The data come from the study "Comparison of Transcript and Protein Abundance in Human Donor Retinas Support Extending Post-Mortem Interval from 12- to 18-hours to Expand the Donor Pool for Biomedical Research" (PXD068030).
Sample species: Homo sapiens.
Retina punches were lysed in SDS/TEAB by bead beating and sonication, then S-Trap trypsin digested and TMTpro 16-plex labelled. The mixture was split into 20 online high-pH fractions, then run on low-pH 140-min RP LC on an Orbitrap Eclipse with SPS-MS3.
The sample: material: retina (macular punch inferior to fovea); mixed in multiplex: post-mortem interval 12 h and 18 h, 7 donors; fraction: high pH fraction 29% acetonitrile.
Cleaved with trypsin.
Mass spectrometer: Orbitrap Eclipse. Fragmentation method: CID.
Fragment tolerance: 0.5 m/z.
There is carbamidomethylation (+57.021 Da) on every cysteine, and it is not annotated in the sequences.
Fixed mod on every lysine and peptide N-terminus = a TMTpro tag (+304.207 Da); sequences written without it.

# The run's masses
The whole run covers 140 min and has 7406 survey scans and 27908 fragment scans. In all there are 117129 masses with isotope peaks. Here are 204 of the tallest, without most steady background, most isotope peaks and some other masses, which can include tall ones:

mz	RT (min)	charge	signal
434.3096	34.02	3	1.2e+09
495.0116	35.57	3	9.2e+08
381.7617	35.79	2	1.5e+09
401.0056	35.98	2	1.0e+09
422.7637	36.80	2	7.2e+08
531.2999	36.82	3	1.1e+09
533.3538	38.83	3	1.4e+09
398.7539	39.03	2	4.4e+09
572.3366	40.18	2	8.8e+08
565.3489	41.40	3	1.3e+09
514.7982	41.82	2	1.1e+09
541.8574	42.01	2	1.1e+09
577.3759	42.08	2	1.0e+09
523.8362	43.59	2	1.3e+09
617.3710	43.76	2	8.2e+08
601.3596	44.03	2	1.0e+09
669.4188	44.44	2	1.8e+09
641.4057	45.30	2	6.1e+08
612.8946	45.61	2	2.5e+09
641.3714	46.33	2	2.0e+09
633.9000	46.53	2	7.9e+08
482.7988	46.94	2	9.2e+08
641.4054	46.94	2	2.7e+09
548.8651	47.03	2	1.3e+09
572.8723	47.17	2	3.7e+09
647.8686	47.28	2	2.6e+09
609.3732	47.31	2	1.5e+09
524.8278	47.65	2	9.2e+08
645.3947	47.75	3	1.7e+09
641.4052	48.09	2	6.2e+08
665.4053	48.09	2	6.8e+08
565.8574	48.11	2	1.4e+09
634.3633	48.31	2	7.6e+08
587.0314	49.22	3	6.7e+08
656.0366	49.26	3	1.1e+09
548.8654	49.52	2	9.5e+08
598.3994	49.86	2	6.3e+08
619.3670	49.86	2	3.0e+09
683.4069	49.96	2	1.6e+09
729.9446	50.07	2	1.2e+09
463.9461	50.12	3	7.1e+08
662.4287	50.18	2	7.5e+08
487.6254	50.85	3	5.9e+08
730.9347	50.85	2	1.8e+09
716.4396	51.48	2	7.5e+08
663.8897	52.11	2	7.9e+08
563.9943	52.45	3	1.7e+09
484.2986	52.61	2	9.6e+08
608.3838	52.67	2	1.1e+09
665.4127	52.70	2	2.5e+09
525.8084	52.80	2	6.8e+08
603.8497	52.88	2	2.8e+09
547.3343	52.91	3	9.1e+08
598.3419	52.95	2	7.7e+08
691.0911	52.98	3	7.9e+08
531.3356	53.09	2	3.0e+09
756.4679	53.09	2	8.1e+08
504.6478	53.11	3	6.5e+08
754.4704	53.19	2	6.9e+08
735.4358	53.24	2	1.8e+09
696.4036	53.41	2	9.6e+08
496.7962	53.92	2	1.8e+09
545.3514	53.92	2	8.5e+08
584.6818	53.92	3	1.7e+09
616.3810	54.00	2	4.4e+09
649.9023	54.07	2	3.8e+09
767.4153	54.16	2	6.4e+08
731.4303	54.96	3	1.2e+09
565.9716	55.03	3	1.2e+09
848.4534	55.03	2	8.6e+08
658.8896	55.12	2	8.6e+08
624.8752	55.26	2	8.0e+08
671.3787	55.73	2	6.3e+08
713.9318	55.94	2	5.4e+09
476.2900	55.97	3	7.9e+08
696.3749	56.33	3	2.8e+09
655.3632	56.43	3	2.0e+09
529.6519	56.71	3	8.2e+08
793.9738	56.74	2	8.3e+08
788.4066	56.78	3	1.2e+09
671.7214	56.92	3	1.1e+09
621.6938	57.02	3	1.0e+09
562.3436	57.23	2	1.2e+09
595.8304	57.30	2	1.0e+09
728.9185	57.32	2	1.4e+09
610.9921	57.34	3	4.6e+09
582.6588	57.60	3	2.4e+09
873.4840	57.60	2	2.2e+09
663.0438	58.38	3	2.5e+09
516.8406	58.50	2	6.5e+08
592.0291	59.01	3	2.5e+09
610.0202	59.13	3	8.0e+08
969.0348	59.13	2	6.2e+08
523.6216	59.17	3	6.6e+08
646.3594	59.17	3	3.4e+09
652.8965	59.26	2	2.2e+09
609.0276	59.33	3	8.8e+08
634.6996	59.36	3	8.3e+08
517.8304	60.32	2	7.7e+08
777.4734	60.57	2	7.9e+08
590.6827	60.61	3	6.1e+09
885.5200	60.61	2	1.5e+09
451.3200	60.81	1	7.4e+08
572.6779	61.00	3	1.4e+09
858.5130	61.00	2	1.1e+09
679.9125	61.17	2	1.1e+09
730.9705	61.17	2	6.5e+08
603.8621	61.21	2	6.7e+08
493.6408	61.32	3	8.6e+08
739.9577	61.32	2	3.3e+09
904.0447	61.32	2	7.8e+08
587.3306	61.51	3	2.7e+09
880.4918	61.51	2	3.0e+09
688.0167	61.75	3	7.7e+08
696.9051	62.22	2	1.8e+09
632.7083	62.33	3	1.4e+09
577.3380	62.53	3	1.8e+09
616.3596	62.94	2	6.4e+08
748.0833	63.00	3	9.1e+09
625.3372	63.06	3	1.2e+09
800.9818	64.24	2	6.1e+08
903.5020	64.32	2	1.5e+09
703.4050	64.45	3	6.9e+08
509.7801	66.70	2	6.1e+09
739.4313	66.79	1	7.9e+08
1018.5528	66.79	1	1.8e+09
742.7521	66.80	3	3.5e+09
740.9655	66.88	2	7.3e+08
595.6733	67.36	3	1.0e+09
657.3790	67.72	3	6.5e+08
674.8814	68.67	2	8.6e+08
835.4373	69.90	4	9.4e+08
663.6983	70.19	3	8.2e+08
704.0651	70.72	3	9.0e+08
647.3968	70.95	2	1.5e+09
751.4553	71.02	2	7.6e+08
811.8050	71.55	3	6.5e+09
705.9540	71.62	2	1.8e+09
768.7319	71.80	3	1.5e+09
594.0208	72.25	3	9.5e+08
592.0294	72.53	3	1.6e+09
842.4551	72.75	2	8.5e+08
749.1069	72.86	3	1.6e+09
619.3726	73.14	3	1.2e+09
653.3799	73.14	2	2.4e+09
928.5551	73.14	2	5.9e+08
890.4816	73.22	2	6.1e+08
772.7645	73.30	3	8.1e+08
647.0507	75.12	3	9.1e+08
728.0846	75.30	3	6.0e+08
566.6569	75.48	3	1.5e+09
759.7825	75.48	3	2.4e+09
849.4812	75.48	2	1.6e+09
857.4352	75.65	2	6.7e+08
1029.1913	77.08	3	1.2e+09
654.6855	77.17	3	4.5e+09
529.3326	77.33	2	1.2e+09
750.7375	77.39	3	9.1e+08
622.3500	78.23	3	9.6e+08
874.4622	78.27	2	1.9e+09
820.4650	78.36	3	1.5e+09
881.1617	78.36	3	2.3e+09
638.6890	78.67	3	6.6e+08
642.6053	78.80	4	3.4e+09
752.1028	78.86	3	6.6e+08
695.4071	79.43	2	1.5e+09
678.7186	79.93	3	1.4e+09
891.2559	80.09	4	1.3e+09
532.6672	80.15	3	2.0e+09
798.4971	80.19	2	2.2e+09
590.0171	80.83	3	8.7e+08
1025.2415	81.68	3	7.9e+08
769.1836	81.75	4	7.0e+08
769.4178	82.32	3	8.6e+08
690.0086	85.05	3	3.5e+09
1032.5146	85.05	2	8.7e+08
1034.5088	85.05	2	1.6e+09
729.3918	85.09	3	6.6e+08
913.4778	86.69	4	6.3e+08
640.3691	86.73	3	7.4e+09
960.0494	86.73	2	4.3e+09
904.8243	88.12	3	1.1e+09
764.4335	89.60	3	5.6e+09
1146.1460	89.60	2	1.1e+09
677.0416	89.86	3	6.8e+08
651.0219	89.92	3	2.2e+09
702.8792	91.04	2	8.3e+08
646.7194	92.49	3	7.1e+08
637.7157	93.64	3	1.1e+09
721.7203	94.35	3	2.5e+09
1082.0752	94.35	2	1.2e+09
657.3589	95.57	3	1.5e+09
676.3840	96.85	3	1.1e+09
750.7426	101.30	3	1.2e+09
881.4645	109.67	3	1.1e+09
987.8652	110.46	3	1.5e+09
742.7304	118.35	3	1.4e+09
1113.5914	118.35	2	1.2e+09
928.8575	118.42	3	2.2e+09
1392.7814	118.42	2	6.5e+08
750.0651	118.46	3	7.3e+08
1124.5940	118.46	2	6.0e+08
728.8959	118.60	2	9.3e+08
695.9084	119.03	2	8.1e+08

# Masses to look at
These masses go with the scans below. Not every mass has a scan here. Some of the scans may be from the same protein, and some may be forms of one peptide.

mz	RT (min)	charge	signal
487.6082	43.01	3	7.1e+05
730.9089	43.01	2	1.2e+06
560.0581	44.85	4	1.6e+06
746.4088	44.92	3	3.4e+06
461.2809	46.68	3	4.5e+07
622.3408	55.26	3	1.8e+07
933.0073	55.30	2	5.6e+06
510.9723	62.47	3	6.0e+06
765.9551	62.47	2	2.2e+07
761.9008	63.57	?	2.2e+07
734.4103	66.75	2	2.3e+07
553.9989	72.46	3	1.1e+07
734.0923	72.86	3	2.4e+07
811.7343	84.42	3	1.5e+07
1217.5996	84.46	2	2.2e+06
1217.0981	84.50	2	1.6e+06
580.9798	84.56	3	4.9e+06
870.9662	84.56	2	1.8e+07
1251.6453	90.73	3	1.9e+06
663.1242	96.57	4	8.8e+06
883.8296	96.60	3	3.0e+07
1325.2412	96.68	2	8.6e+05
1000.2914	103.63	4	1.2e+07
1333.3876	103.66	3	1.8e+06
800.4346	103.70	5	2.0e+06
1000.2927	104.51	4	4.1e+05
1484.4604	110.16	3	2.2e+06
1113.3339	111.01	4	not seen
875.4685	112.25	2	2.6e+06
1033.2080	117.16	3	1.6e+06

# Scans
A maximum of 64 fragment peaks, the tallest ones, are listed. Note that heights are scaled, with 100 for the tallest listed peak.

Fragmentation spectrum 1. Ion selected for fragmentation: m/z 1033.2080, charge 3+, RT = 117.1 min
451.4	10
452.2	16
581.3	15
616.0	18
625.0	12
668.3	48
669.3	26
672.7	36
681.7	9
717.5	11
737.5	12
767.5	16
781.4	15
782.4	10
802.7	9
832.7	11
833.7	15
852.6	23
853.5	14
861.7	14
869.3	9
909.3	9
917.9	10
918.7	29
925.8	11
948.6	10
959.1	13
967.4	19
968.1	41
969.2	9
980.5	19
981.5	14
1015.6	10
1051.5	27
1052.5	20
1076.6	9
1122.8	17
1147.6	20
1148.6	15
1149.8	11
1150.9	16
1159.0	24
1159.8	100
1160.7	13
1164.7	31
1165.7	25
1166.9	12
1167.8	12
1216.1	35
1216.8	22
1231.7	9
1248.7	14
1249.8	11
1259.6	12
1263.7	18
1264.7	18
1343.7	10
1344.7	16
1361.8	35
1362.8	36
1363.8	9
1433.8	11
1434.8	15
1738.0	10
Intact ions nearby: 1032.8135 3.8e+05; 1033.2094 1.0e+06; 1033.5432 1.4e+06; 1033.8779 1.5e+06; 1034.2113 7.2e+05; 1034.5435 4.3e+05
Assignment: LSIVDDEATLN(+0.98)GMGLVIAQALSEYNR [likely]
Source protein: Armadillo-like helical domain-containing protein 3 (ARMH3, Q5T2E6), if the peptide is right
Annotation: 452.2: y3, 581.3: y4, 668.3: y5, 781.4: y6, 980.5: y8, 1051.5: y9, 1164.7: y10, 1263.7: y11, 1433.8: y13, 869.3: y16(2+), 925.8: y17(2+), 1076.6: b7, 1147.6: b8, 1248.7: b9, 625.0: b9(2+), 1361.8: b10, 861.7: b14(2+), 917.9: b15(2+), 1159.0: b20(2+), 1216.1: b21(2+), 1343.7: b10-H2O, 717.5: b4 or y13(2+), 832.7: b5 or b13(2+), 852.6: y7 or b14-H2O(2+), 1231.7: y23-H2O(2+) or b9-NH3, 669.3: y5+i, 981.5: y8+i, 1052.5: y9+i, 1148.6: b8+i, 1165.7: y10+i, 1249.8: b9+i, 1264.7: y11+i, 1362.8: b10+i

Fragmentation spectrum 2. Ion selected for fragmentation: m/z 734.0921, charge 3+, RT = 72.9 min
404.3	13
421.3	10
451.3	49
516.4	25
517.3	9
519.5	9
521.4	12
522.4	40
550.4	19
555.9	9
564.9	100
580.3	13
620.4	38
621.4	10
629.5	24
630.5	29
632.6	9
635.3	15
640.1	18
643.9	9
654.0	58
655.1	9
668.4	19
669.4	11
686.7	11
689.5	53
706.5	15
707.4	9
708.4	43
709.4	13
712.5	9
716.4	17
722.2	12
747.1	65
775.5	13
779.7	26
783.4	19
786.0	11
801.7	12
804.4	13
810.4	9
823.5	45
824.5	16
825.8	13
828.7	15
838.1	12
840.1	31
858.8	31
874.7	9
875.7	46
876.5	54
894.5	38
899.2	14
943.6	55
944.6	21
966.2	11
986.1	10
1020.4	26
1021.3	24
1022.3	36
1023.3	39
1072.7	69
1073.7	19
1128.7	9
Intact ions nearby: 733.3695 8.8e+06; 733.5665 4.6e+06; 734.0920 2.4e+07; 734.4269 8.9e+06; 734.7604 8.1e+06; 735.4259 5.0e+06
Assignment: VLLVVDEPHADWAK [confident]
Source protein: Synapsin-2 (SYN2, Q92777)
Annotation: 451.3: y1, 522.4: y2, 708.4: y3, 823.5: y4, 894.5: y5, 516.4: y6(2+), 1128.7: y7, 564.9: y7(2+), 629.5: y8(2+), 786.0: y11(2+), 899.2: y13(2+), 404.3: b1, 630.5: b3, 828.7: b5, 943.6: b6, 1072.7: b7, 654.0: b9(2+), 689.5: b10(2+), 747.1: b11(2+), 840.1: b12(2+), 875.7: b13(2+), 709.4: y3+i, 824.5: y4+i, 944.6: b6+i, 1073.7: b7+i

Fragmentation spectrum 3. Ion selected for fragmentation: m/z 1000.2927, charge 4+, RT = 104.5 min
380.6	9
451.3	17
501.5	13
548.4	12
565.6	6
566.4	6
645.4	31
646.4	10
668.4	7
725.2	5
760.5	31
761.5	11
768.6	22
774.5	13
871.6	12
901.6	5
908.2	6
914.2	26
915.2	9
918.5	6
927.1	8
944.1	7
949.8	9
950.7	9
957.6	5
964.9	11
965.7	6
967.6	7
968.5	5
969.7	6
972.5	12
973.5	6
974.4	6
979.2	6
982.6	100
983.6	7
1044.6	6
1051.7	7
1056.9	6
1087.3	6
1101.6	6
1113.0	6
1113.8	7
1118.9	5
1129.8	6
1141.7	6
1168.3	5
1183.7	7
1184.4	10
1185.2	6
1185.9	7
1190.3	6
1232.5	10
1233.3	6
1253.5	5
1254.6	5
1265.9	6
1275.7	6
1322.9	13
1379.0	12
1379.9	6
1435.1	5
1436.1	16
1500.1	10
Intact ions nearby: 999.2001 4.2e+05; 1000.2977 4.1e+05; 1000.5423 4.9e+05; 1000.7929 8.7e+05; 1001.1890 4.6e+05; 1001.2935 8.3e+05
Assignment: VLQPPPEQENVQYAGLDFEAILLQPGSPPDK [probable]
Source protein: Acylamino-acid-releasing enzyme (APEH, P13798)
Annotation: 451.3: y1, 760.5: y4, 380.6: y4(2+), 501.5: y7(2+), 1129.8: y8, 565.6: y8(2+), 1168.3: y19(2+), 1232.5: y20(2+), 645.4: b3, 1322.9: b9, 768.6: b11(2+), 914.2: b13(2+), 949.8: b14(2+), 1265.9: b20(2+), 1379.0: b22(2+), 548.4: y2-H2O, 646.4: b3+i, 761.5: y4+i

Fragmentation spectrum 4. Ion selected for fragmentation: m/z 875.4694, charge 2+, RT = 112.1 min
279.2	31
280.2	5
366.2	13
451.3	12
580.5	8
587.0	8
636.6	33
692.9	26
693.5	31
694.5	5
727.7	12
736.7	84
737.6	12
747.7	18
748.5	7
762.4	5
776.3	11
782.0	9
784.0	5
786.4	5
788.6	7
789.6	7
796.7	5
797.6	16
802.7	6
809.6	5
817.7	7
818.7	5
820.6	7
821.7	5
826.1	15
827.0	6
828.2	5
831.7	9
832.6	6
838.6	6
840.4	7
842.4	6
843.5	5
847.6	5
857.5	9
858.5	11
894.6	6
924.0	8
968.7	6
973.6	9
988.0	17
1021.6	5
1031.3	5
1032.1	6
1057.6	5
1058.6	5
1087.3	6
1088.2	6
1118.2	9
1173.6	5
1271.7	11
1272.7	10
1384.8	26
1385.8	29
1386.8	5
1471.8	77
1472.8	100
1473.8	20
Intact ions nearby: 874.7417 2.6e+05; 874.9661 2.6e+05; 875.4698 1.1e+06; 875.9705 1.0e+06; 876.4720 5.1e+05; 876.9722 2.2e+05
Assignment: TVELFYDVLSPY [confident]
Source protein: Glutathione S-transferase kappa 1 (GSTK1, Q9Y2Q3)
Annotation: 279.2: y2, 366.2: y3, 693.5: y6, 894.6: b5, 1057.6: b6, 1271.7: b8, 1384.8: b9, 1471.8: b10, 694.5: y6+i, 1272.7: b8+i

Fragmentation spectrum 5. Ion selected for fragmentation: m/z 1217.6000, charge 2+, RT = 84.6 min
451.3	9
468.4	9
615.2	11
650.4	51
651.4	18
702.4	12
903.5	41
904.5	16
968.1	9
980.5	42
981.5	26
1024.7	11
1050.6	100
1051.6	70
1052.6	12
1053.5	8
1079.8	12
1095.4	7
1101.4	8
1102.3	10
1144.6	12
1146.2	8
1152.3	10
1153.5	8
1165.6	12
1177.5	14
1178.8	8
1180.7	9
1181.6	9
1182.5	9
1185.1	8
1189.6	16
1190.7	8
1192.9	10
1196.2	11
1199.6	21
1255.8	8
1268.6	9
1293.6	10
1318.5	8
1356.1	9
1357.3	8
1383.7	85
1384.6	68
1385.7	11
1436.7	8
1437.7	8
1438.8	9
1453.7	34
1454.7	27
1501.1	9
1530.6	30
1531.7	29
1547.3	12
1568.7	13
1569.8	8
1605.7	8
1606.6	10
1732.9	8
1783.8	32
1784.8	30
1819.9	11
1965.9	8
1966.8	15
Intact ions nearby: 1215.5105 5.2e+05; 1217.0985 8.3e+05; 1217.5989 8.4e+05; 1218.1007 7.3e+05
Assignment: YFSYDCGADFPGVPLAPPR with an M+1 precursor [confident]
Source protein: Laminin subunit beta-2 (LAMB2, P55268)
Annotation: 650.4: y6, 903.5: y9, 1050.6: y10, 1165.6: y11, 1293.6: y13, 1453.7: y14, 1568.7: y15, 1965.9: y18, 468.4: b1, 615.2: b2, 702.4: b3, 980.5: b5, 1268.6: b8, 1383.7: b9, 1530.6: b10, 1783.8: b13, 1436.7: y14-NH3, 651.4: y6+i, 904.5: y9+i, 981.5: b5+i, 1051.6: y10+i, 1384.6: b9+i, 1437.7: y14-NH3+i, 1454.7: y14+i, 1531.7: b10+i, 1569.8: y15+i, 1784.8: b13+i

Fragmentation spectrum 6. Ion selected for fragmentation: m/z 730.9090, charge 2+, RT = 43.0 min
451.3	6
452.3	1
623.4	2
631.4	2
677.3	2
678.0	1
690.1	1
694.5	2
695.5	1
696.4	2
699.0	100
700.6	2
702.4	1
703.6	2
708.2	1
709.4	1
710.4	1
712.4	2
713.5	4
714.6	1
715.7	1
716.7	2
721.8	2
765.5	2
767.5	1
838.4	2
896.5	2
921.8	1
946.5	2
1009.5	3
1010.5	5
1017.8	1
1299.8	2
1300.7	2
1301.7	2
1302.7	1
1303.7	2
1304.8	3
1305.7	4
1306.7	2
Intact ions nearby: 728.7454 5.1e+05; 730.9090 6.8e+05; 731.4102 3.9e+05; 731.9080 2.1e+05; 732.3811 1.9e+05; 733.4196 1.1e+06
Assignment: M(+15.99)LMAAGDK [probable]
Source protein: Parvalbumin alpha (PVALB, P20472)
Annotation: 451.3: y1, 623.4: y3, 694.5: y4, 1009.5: y7, 696.4: b3, 767.5: b4, 1010.5: b7, 695.5: y4+i

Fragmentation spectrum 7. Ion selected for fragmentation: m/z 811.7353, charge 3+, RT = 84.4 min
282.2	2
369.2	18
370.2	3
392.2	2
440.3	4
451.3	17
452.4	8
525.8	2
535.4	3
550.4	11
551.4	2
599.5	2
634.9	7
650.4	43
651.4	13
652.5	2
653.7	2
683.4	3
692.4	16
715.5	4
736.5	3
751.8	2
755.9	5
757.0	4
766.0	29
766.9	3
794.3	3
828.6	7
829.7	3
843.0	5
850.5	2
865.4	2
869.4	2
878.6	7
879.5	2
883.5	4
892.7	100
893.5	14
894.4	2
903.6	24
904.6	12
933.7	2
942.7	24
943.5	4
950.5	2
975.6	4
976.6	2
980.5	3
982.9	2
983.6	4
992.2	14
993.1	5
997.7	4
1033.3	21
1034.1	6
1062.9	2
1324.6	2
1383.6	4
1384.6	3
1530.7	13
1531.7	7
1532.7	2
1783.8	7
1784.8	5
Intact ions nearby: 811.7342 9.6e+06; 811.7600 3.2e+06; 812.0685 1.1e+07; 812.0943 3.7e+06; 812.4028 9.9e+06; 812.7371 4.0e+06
Assignment: YFSYDCGADFPGVPLAPPR [probable]
Source protein: Laminin subunit beta-2 (LAMB2, P55268)
Annotation: 369.2: y3, 650.4: y6, 903.6: y9, 525.8: y10(2+), 983.6: y18(2+), 865.4: b4, 980.5: b5, 1383.6: b9, 692.4: b9(2+), 1530.7: b10, 766.0: b10(2+), 843.0: b12(2+), 1783.8: b13, 892.7: b13(2+), 997.7: b15(2+), 1033.3: b16(2+), 535.4: y5-H2O, 683.4: b9-H2O(2+), 883.5: b13-H2O(2+), 370.2: y3+i, 651.4: y6+i, 904.6: y9+i, 1384.6: b9+i, 1531.7: b10+i, 1784.8: b13+i

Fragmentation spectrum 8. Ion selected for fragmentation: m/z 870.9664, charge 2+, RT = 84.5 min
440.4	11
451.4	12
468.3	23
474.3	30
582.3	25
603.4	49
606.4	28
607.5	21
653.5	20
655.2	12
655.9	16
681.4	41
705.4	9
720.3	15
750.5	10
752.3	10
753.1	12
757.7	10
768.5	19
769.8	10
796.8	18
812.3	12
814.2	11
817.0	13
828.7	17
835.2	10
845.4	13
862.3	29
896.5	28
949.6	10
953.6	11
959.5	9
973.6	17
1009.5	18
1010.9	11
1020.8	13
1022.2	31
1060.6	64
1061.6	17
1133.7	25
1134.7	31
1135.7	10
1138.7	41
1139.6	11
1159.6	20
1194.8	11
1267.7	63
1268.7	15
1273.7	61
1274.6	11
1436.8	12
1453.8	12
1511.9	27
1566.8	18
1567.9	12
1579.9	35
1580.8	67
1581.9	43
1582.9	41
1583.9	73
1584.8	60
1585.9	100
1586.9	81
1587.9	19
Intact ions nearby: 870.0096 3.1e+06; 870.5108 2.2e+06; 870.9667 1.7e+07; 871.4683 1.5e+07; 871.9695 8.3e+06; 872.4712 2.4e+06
Assignment: YNVSQLEEWLR [confident]
Source protein: Unconventional myosin-Va (MYO5A, Q9Y4I1)
Annotation: 474.3: y3, 603.4: y4, 845.4: y6, 973.6: y7, 1060.6: y8, 1159.6: y9, 1273.7: y10, 468.3: b1, 582.3: b2, 681.4: b3, 768.5: b4, 896.5: b5, 1009.5: b6, 1138.7: b7, 1267.7: b8, 1453.8: b9, 1566.8: b10, 750.5: b4-H2O, 1436.8: b9-NH3, 440.4: a1, 653.5: a3, 862.3: prec-H2O(2+), 1061.6: y8+i, 1139.6: b7+i, 1268.7: b8+i, 1274.6: y10+i, 1567.9: b10+i

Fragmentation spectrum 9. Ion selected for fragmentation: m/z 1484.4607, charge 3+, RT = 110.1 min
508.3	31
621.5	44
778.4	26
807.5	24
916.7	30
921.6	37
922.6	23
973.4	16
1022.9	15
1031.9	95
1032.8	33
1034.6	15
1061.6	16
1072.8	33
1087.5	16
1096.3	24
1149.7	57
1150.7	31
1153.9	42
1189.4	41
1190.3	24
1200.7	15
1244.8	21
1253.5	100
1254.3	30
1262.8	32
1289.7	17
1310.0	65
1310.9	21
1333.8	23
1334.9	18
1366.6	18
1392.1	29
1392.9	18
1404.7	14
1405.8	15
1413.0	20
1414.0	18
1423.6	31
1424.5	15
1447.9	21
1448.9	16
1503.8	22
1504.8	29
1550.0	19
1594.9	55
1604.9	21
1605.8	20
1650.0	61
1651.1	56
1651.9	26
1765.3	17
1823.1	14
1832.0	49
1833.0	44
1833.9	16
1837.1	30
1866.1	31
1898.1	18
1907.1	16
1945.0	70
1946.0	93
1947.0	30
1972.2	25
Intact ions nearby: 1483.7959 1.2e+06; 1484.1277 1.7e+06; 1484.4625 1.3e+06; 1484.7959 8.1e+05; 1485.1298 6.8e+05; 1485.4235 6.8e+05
Assignment: MIQTPDADLDVTNIIQADEPTTLTTNALDLNSVLGK with an M+2 precursor [possible]; else MIQTPDADLDVTNIIQADEPTTLTTN(+0.98)ALDLNSVLGK with an M+1 precursor [unlikely]; else MIQTPDADLDVTN(+0.98)IIQADEPTTLTTNALDLNSVLGK with an M+1 precursor [unlikely]; else MIQTPDADLDVTNIIQ(+0.98)ADEPTTLTTNALDLNSVLGK with an M+1 precursor [unlikely]
Deamidation and a 13C precursor both add about 1 Da.
Source protein: Aminoacyl tRNA synthase complex-interacting multifunctional protein 2 (AIMP2, Q13155)
Annotation under the best match: 508.3: y2, 621.5: y3, 807.5: y5, 921.6: y6, 1034.6: y7, 1149.7: y8, 1262.8: y9, 1333.8: y10, 1447.9: y11, 1650.0: y13, 1031.9: y17(2+), 1096.3: y18(2+), 1153.9: y19(2+), 1189.4: y20(2+), 1253.5: y21(2+), 1310.0: y22(2+), 1366.6: y23(2+), 1423.6: y24(2+), 778.4: b4, 1061.6: b7, 1289.7: b9, 1404.7: b10, 1503.8: b11, 1604.9: b12, 1832.0: b14, 916.7: b14(2+), 1945.0: b15, 1765.3: b30(2+), 1550.0: b26-H2O(2+), 1244.8: y9-H2O or y21-NH3(2+), 922.6: y6+i, 1150.7: y8+i, 1334.9: y10+i, 1405.8: b10+i, 1448.9: y11+i, 1605.8: b12+i, 1833.0: b14+i, 1946.0: b15+i

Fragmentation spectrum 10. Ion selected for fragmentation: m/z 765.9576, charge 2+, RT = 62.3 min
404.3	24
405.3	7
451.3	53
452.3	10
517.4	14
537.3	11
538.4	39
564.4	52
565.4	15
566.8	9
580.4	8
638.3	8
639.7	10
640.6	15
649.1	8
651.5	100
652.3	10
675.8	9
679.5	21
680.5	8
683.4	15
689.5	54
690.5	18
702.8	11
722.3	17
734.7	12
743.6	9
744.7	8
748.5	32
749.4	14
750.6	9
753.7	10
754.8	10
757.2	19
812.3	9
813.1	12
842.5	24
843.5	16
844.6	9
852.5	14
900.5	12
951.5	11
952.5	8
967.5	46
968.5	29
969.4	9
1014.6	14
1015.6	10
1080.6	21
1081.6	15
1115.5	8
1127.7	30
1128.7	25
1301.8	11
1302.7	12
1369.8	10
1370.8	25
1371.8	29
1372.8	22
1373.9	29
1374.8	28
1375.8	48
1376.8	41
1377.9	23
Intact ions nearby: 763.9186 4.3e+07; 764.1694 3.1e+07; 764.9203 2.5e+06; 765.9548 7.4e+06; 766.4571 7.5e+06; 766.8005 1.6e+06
Assignment: VLGDYDIK [confident]
Source protein: Synapsin-2 (SYN2, Q92777)
Annotation: 451.3: y1, 564.4: y2, 679.5: y3, 842.5: y4, 1014.6: y6, 1127.7: y7, 404.3: b1, 517.4: b2, 689.5: b4, 852.5: b5, 967.5: b6, 1080.6: b7, 757.2: prec-H2O(2+), 405.3: b1+i, 452.3: y1+i, 565.4: y2+i, 680.5: y3+i, 690.5: b4+i, 843.5: y4+i, 968.5: b6+i, 1015.6: y6+i, 1081.6: b7+i, 1128.7: y7+i

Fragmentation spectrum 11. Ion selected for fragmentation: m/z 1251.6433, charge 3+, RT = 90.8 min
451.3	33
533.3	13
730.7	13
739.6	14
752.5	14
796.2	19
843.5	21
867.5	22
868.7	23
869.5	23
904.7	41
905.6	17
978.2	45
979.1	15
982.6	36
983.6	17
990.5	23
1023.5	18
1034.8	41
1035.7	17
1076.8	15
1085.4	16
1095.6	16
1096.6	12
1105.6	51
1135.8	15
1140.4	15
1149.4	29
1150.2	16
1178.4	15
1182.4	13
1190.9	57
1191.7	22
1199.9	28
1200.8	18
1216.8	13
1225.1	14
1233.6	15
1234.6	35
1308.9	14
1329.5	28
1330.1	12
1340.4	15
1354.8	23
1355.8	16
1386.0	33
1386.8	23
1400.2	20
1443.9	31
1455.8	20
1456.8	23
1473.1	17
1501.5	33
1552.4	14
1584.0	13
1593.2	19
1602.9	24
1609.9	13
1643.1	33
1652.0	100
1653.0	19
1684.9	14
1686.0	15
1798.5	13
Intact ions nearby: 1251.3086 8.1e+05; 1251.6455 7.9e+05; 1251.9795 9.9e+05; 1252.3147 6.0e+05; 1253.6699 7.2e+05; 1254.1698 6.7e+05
Assignment: GQFHEFQ(+0.98)ESTIGAAFLTQTVCLDDTTVK [possible]; else GQFHEFQESTIGAAFLTQTVCLDDTTVK with an M+1 precursor [unlikely]; else GQ(+0.98)FHEFQESTIGAAFLTQTVCLDDTTVK [unlikely]; else GQFHEFQESTIGAAFLTQ(+0.98)TVCLDDTTVK [unlikely]
Source protein: Ras-related protein Rab-5A (RAB5A, P20339)
Annotation under the best match: 451.3: y1, 752.5: y4, 867.5: y5, 982.6: y6, 1095.6: y7, 1354.8: y9, 1455.8: y10, 1584.0: y11, 1684.9: y12, 1609.9: b11, 869.5: b13(2+), 904.7: b14(2+), 978.2: b15(2+), 1034.8: b16(2+), 1085.4: b17(2+), 1149.4: b18(2+), 1329.5: b21(2+), 1386.0: b22(2+), 1443.9: b23(2+), 1501.5: b24(2+), 1652.0: b27(2+), 533.3: y2-NH3, 1076.8: b17-H2O(2+), 1643.1: b27-H2O(2+), 983.6: y6+i, 1096.6: y7+i, 1355.8: y9+i, 1686.0: y12+i

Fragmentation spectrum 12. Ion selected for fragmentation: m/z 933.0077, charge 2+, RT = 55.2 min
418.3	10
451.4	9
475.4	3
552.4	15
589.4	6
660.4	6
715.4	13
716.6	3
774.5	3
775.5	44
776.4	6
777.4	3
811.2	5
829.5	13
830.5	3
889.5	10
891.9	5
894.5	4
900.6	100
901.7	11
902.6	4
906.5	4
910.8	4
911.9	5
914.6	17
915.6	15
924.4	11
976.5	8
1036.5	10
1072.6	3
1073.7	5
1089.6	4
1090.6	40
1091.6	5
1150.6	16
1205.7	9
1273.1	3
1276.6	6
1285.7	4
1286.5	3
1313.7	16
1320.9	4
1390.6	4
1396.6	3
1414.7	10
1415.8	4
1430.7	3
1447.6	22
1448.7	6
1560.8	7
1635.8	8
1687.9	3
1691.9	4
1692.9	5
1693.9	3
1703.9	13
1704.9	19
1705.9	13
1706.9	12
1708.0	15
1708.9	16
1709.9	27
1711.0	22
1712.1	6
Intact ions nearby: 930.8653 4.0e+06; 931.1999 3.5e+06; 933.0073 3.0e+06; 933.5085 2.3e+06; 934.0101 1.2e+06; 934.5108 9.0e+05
Assignment: LGNADNFNYTK [confident]
Source protein: Unconventional myosin-Va (MYO5A, Q9Y4I1)
Annotation: 451.4: y1, 552.4: y2, 715.4: y3, 829.5: y4, 976.5: y5, 1090.6: y6, 1205.7: y7, 1276.6: y8, 1390.6: y9, 1447.6: y10, 418.3: b1, 475.4: b2, 589.4: b3, 660.4: b4, 775.5: b5, 889.5: b6, 1036.5: b7, 1150.6: b8, 1313.7: b9, 1414.7: b10, 1072.6: y6-H2O, 1073.7: y6-NH3, 1430.7: y10-NH3, 1396.6: b10-H2O, 1285.7: a9, 716.6: y3+i, 776.4: b5+i, 830.5: y4+i, 1091.6: y6+i, 1415.8: b10+i, 1448.7: y10+i

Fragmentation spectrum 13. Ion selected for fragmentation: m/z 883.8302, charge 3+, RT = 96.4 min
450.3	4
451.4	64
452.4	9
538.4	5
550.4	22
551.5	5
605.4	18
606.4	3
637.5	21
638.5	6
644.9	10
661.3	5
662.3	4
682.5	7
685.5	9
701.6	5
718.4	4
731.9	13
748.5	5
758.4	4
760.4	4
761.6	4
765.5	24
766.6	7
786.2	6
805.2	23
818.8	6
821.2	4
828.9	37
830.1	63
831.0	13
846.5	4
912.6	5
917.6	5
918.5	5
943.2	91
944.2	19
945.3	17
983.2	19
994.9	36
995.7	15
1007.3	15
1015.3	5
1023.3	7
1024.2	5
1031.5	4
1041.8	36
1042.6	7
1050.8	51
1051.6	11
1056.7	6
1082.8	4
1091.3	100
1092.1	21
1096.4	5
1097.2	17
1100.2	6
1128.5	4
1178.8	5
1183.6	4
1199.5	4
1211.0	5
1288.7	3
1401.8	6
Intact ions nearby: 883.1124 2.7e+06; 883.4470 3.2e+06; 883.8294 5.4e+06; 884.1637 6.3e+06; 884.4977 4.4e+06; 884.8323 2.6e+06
Assignment: GQVEQANQELQELIQSVK [confident]
Source protein: Laminin subunit beta-2 (LAMB2, P55268)
Annotation: 451.4: y1, 550.4: y2, 637.5: y3, 765.5: y4, 718.4: b4, 846.5: b5, 917.6: b6, 1031.5: b7, 1288.7: b9, 644.9: b9(2+), 1401.8: b10, 830.1: b12(2+), 943.2: b14(2+), 1007.3: b15(2+), 1050.8: b16(2+), 1100.2: b17(2+), 748.5: y4-NH3, 1041.8: b16-H2O(2+), 1091.3: b17-H2O(2+), 452.4: y1+i, 551.5: y2+i, 638.5: y3+i, 766.6: y4+i

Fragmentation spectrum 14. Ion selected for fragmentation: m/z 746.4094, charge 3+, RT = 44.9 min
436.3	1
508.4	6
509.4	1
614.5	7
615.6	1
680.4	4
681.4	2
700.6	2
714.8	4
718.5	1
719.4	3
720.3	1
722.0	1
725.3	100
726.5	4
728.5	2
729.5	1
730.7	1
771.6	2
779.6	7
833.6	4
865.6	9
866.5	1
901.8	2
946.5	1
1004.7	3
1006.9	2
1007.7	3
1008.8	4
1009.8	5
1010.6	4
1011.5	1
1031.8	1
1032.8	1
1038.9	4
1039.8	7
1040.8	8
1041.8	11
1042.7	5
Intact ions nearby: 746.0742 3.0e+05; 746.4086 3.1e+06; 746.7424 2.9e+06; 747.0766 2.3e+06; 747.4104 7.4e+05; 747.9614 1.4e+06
Assignment: MLM(+15.99)AAGDKDGDGK [probable]; else M(+15.99)LMAAGDKDGDGK [unlikely]
The doubt is over which residue is modified.
Source protein: Parvalbumin alpha (PVALB, P20472)
Annotation under the best match: 508.4: y2, 680.4: y4, 614.5: y6(2+), 779.6: b9(2+), 865.6: b11(2+), 509.4: y2+i, 681.4: y4+i

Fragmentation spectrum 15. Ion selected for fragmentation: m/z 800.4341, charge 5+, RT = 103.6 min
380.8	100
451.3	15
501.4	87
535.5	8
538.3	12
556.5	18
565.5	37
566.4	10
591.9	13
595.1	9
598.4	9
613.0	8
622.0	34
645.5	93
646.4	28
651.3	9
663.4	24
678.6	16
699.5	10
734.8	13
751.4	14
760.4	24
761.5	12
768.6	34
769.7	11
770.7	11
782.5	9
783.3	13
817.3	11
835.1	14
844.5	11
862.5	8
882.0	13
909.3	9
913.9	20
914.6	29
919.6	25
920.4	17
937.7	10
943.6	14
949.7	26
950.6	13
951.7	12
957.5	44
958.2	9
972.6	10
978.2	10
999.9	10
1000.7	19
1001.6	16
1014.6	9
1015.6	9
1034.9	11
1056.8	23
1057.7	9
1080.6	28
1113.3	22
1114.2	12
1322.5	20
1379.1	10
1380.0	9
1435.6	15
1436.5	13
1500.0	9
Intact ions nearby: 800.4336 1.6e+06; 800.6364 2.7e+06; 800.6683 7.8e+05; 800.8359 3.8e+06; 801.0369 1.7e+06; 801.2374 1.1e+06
The same neutral mass as scan 3, in a different charge state. The peaks in common include scan 3's b3, b11(2+), y1, y4, y4(2+), y7(2+) and y8(2+).
Assignment: VLQPPPEQENVQYAGLDFEAILLQPGSPPDK [probable]
Source protein: Acylamino-acid-releasing enzyme (APEH, P13798)
Annotation: 451.3: y1, 566.4: y2, 663.4: y3, 760.4: y4, 380.8: y4(2+), 1001.6: y7, 501.4: y7(2+), 565.5: y8(2+), 622.0: y9(2+), 678.6: y10(2+), 835.1: y13(2+), 645.5: b3, 768.6: b11(2+), 978.2: b15(2+), 1034.9: b16(2+), 1322.5: b21(2+), 1435.6: b23(2+), 613.0: y9-H2O(2+), 761.5: y4+i

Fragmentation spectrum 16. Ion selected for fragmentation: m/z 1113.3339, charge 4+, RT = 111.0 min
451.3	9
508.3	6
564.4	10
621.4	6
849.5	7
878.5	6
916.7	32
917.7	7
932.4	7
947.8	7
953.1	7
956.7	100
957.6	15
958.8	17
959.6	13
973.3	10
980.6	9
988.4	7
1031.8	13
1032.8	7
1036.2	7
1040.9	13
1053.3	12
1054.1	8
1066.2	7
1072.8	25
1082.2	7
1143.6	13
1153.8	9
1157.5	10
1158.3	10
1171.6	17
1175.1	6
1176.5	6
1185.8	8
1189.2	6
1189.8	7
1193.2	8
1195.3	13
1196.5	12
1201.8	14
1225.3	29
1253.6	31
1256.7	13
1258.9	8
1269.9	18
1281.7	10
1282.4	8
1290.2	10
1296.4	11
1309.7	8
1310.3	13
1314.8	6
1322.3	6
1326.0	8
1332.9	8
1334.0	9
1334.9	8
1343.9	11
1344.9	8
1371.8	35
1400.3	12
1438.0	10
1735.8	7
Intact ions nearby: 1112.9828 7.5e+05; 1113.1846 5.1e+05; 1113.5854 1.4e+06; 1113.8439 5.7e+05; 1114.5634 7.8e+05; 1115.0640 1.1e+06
Assignment: MIQTPDADLDVTN(+0.98)IIQADEPTTLTTNALDLNSVLGK [unlikely]; else MIQTPDADLDVTNIIQADEPTTLTTN(+0.98)ALDLNSVLGK [unlikely]; else MIQTPDADLDVTNIIQ(+0.98)ADEPTTLTTNALDLNSVLGK [unlikely]; else MIQTPDADLDVTNIIQADEPTTLTTNALDLN(+0.98)SVLGK [unlikely]
Source protein: Aminoacyl tRNA synthase complex-interacting multifunctional protein 2 (AIMP2, Q13155), if the peptide is right
Annotation under the best match: 451.3: y1, 508.3: y2, 621.4: y3, 1334.0: y10, 1031.8: y17(2+), 1153.8: y19(2+), 1189.2: y20(2+), 1253.6: y21(2+), 1309.7: y22(2+), 1176.5: b8, 1195.3: b19(2+), 1334.9: y10+i

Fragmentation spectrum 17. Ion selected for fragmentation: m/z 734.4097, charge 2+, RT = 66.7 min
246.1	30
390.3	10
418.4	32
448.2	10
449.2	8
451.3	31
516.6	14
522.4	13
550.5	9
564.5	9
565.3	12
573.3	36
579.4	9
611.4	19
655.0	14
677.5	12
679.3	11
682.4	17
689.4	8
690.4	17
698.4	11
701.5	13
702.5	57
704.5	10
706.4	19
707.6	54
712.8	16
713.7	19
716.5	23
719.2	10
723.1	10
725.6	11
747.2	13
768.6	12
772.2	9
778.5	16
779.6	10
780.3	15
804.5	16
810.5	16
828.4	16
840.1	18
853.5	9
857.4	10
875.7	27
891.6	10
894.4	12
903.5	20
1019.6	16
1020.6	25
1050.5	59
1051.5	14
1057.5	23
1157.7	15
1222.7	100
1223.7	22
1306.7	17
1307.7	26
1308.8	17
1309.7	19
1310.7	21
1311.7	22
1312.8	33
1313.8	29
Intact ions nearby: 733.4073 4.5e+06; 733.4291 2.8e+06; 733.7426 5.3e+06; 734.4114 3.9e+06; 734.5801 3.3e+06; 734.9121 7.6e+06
Assignment: IFGGVLESDAR [confident]
Source protein: HCLS1-associated protein X-1 (HAX1, O00165)
Annotation: 246.1: y2, 448.2: y4, 690.4: y6, 903.5: y9, 1050.5: y10, 418.4: b1, 565.3: b2, 679.3: b4, 778.5: b5, 891.6: b6, 1020.6: b7, 1222.7: b9, 828.4: y8-H2O, 390.3: a1, 725.6: prec-H2O(2+), 779.6: b5+i, 1051.5: y10+i, 1223.7: b9+i

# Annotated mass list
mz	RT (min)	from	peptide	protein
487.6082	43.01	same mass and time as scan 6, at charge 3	M(+15.99)LMAAGDK	PVALB
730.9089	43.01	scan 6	M(+15.99)LMAAGDK	PVALB
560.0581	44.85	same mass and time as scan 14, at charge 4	MLM(+15.99)AAGDKDGDGK (site uncertain)	PVALB
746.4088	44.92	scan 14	MLM(+15.99)AAGDKDGDGK (site uncertain)	PVALB
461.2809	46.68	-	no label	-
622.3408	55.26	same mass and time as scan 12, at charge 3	LGNADNFNYTK	MYO5A
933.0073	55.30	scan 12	LGNADNFNYTK	MYO5A
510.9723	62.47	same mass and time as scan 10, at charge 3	VLGDYDIK	SYN2
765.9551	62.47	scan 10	VLGDYDIK	SYN2
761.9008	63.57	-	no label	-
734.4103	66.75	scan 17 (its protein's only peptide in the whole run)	IFGGVLESDAR	HAX1 (rests on one peptide)
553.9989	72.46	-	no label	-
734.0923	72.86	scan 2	VLLVVDEPHADWAK	SYN2
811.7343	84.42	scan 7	YFSYDCGADFPGVPLAPPR	LAMB2
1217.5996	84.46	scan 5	YFSYDCGADFPGVPLAPPR with an M+1 precursor	LAMB2
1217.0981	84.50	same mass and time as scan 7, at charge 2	YFSYDCGADFPGVPLAPPR	LAMB2
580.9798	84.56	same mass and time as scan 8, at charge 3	YNVSQLEEWLR	MYO5A
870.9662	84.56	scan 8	YNVSQLEEWLR	MYO5A
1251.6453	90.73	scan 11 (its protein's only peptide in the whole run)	GQFHEFQ(+0.98)ESTIGAAFLTQTVCLDDTTVK (modification uncertain)	RAB5A (rests on one peptide)
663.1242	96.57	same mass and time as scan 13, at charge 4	GQVEQANQELQELIQSVK	LAMB2
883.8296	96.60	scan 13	GQVEQANQELQELIQSVK	LAMB2
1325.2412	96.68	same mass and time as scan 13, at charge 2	GQVEQANQELQELIQSVK	LAMB2
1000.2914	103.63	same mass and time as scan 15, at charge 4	VLQPPPEQENVQYAGLDFEAILLQPGSPPDK	APEH
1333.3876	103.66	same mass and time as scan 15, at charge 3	VLQPPPEQENVQYAGLDFEAILLQPGSPPDK	APEH
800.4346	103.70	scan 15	VLQPPPEQENVQYAGLDFEAILLQPGSPPDK	APEH
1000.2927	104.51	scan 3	VLQPPPEQENVQYAGLDFEAILLQPGSPPDK	APEH
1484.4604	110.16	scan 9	MIQTPDADLDVTNIIQADEPTTLTTNALDLNSVLGK with an M+2 precursor (uncertain)	AIMP2
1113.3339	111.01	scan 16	MIQTPDADLDVTN(+0.98)IIQADEPTTLTTNALDLNSVLGK (only a guess)	AIMP2, if the peptide is right
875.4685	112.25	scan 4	TVELFYDVLSPY	GSTK1
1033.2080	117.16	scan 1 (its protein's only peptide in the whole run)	LSIVDDEATLN(+0.98)GMGLVIAQALSEYNR (uncertain)	ARMH3, if the peptide is right (rests on one peptide)

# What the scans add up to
- Scans 2 and 10: 2 peptides of Synapsin-2 (SYN2, Q92777). These scans cover residues 115-128 and 135-142 of its 582 residues.
- Scans 5, 7 and 13: 2 peptides of Laminin subunit beta-2 (LAMB2, P55268). These scans cover residues 177-195 and 1503-1520 of its 1798 residues.
- Scans 6 and 14: 2 peptides of Parvalbumin alpha (PVALB, P20472). These scans cover residues 85-97 of its 110 residues.
- Scans 8 and 12: 2 peptides of Unconventional myosin-Va (MYO5A, Q9Y4I1). These scans cover residues 279-289 and 1721-1731 of its 1855 residues.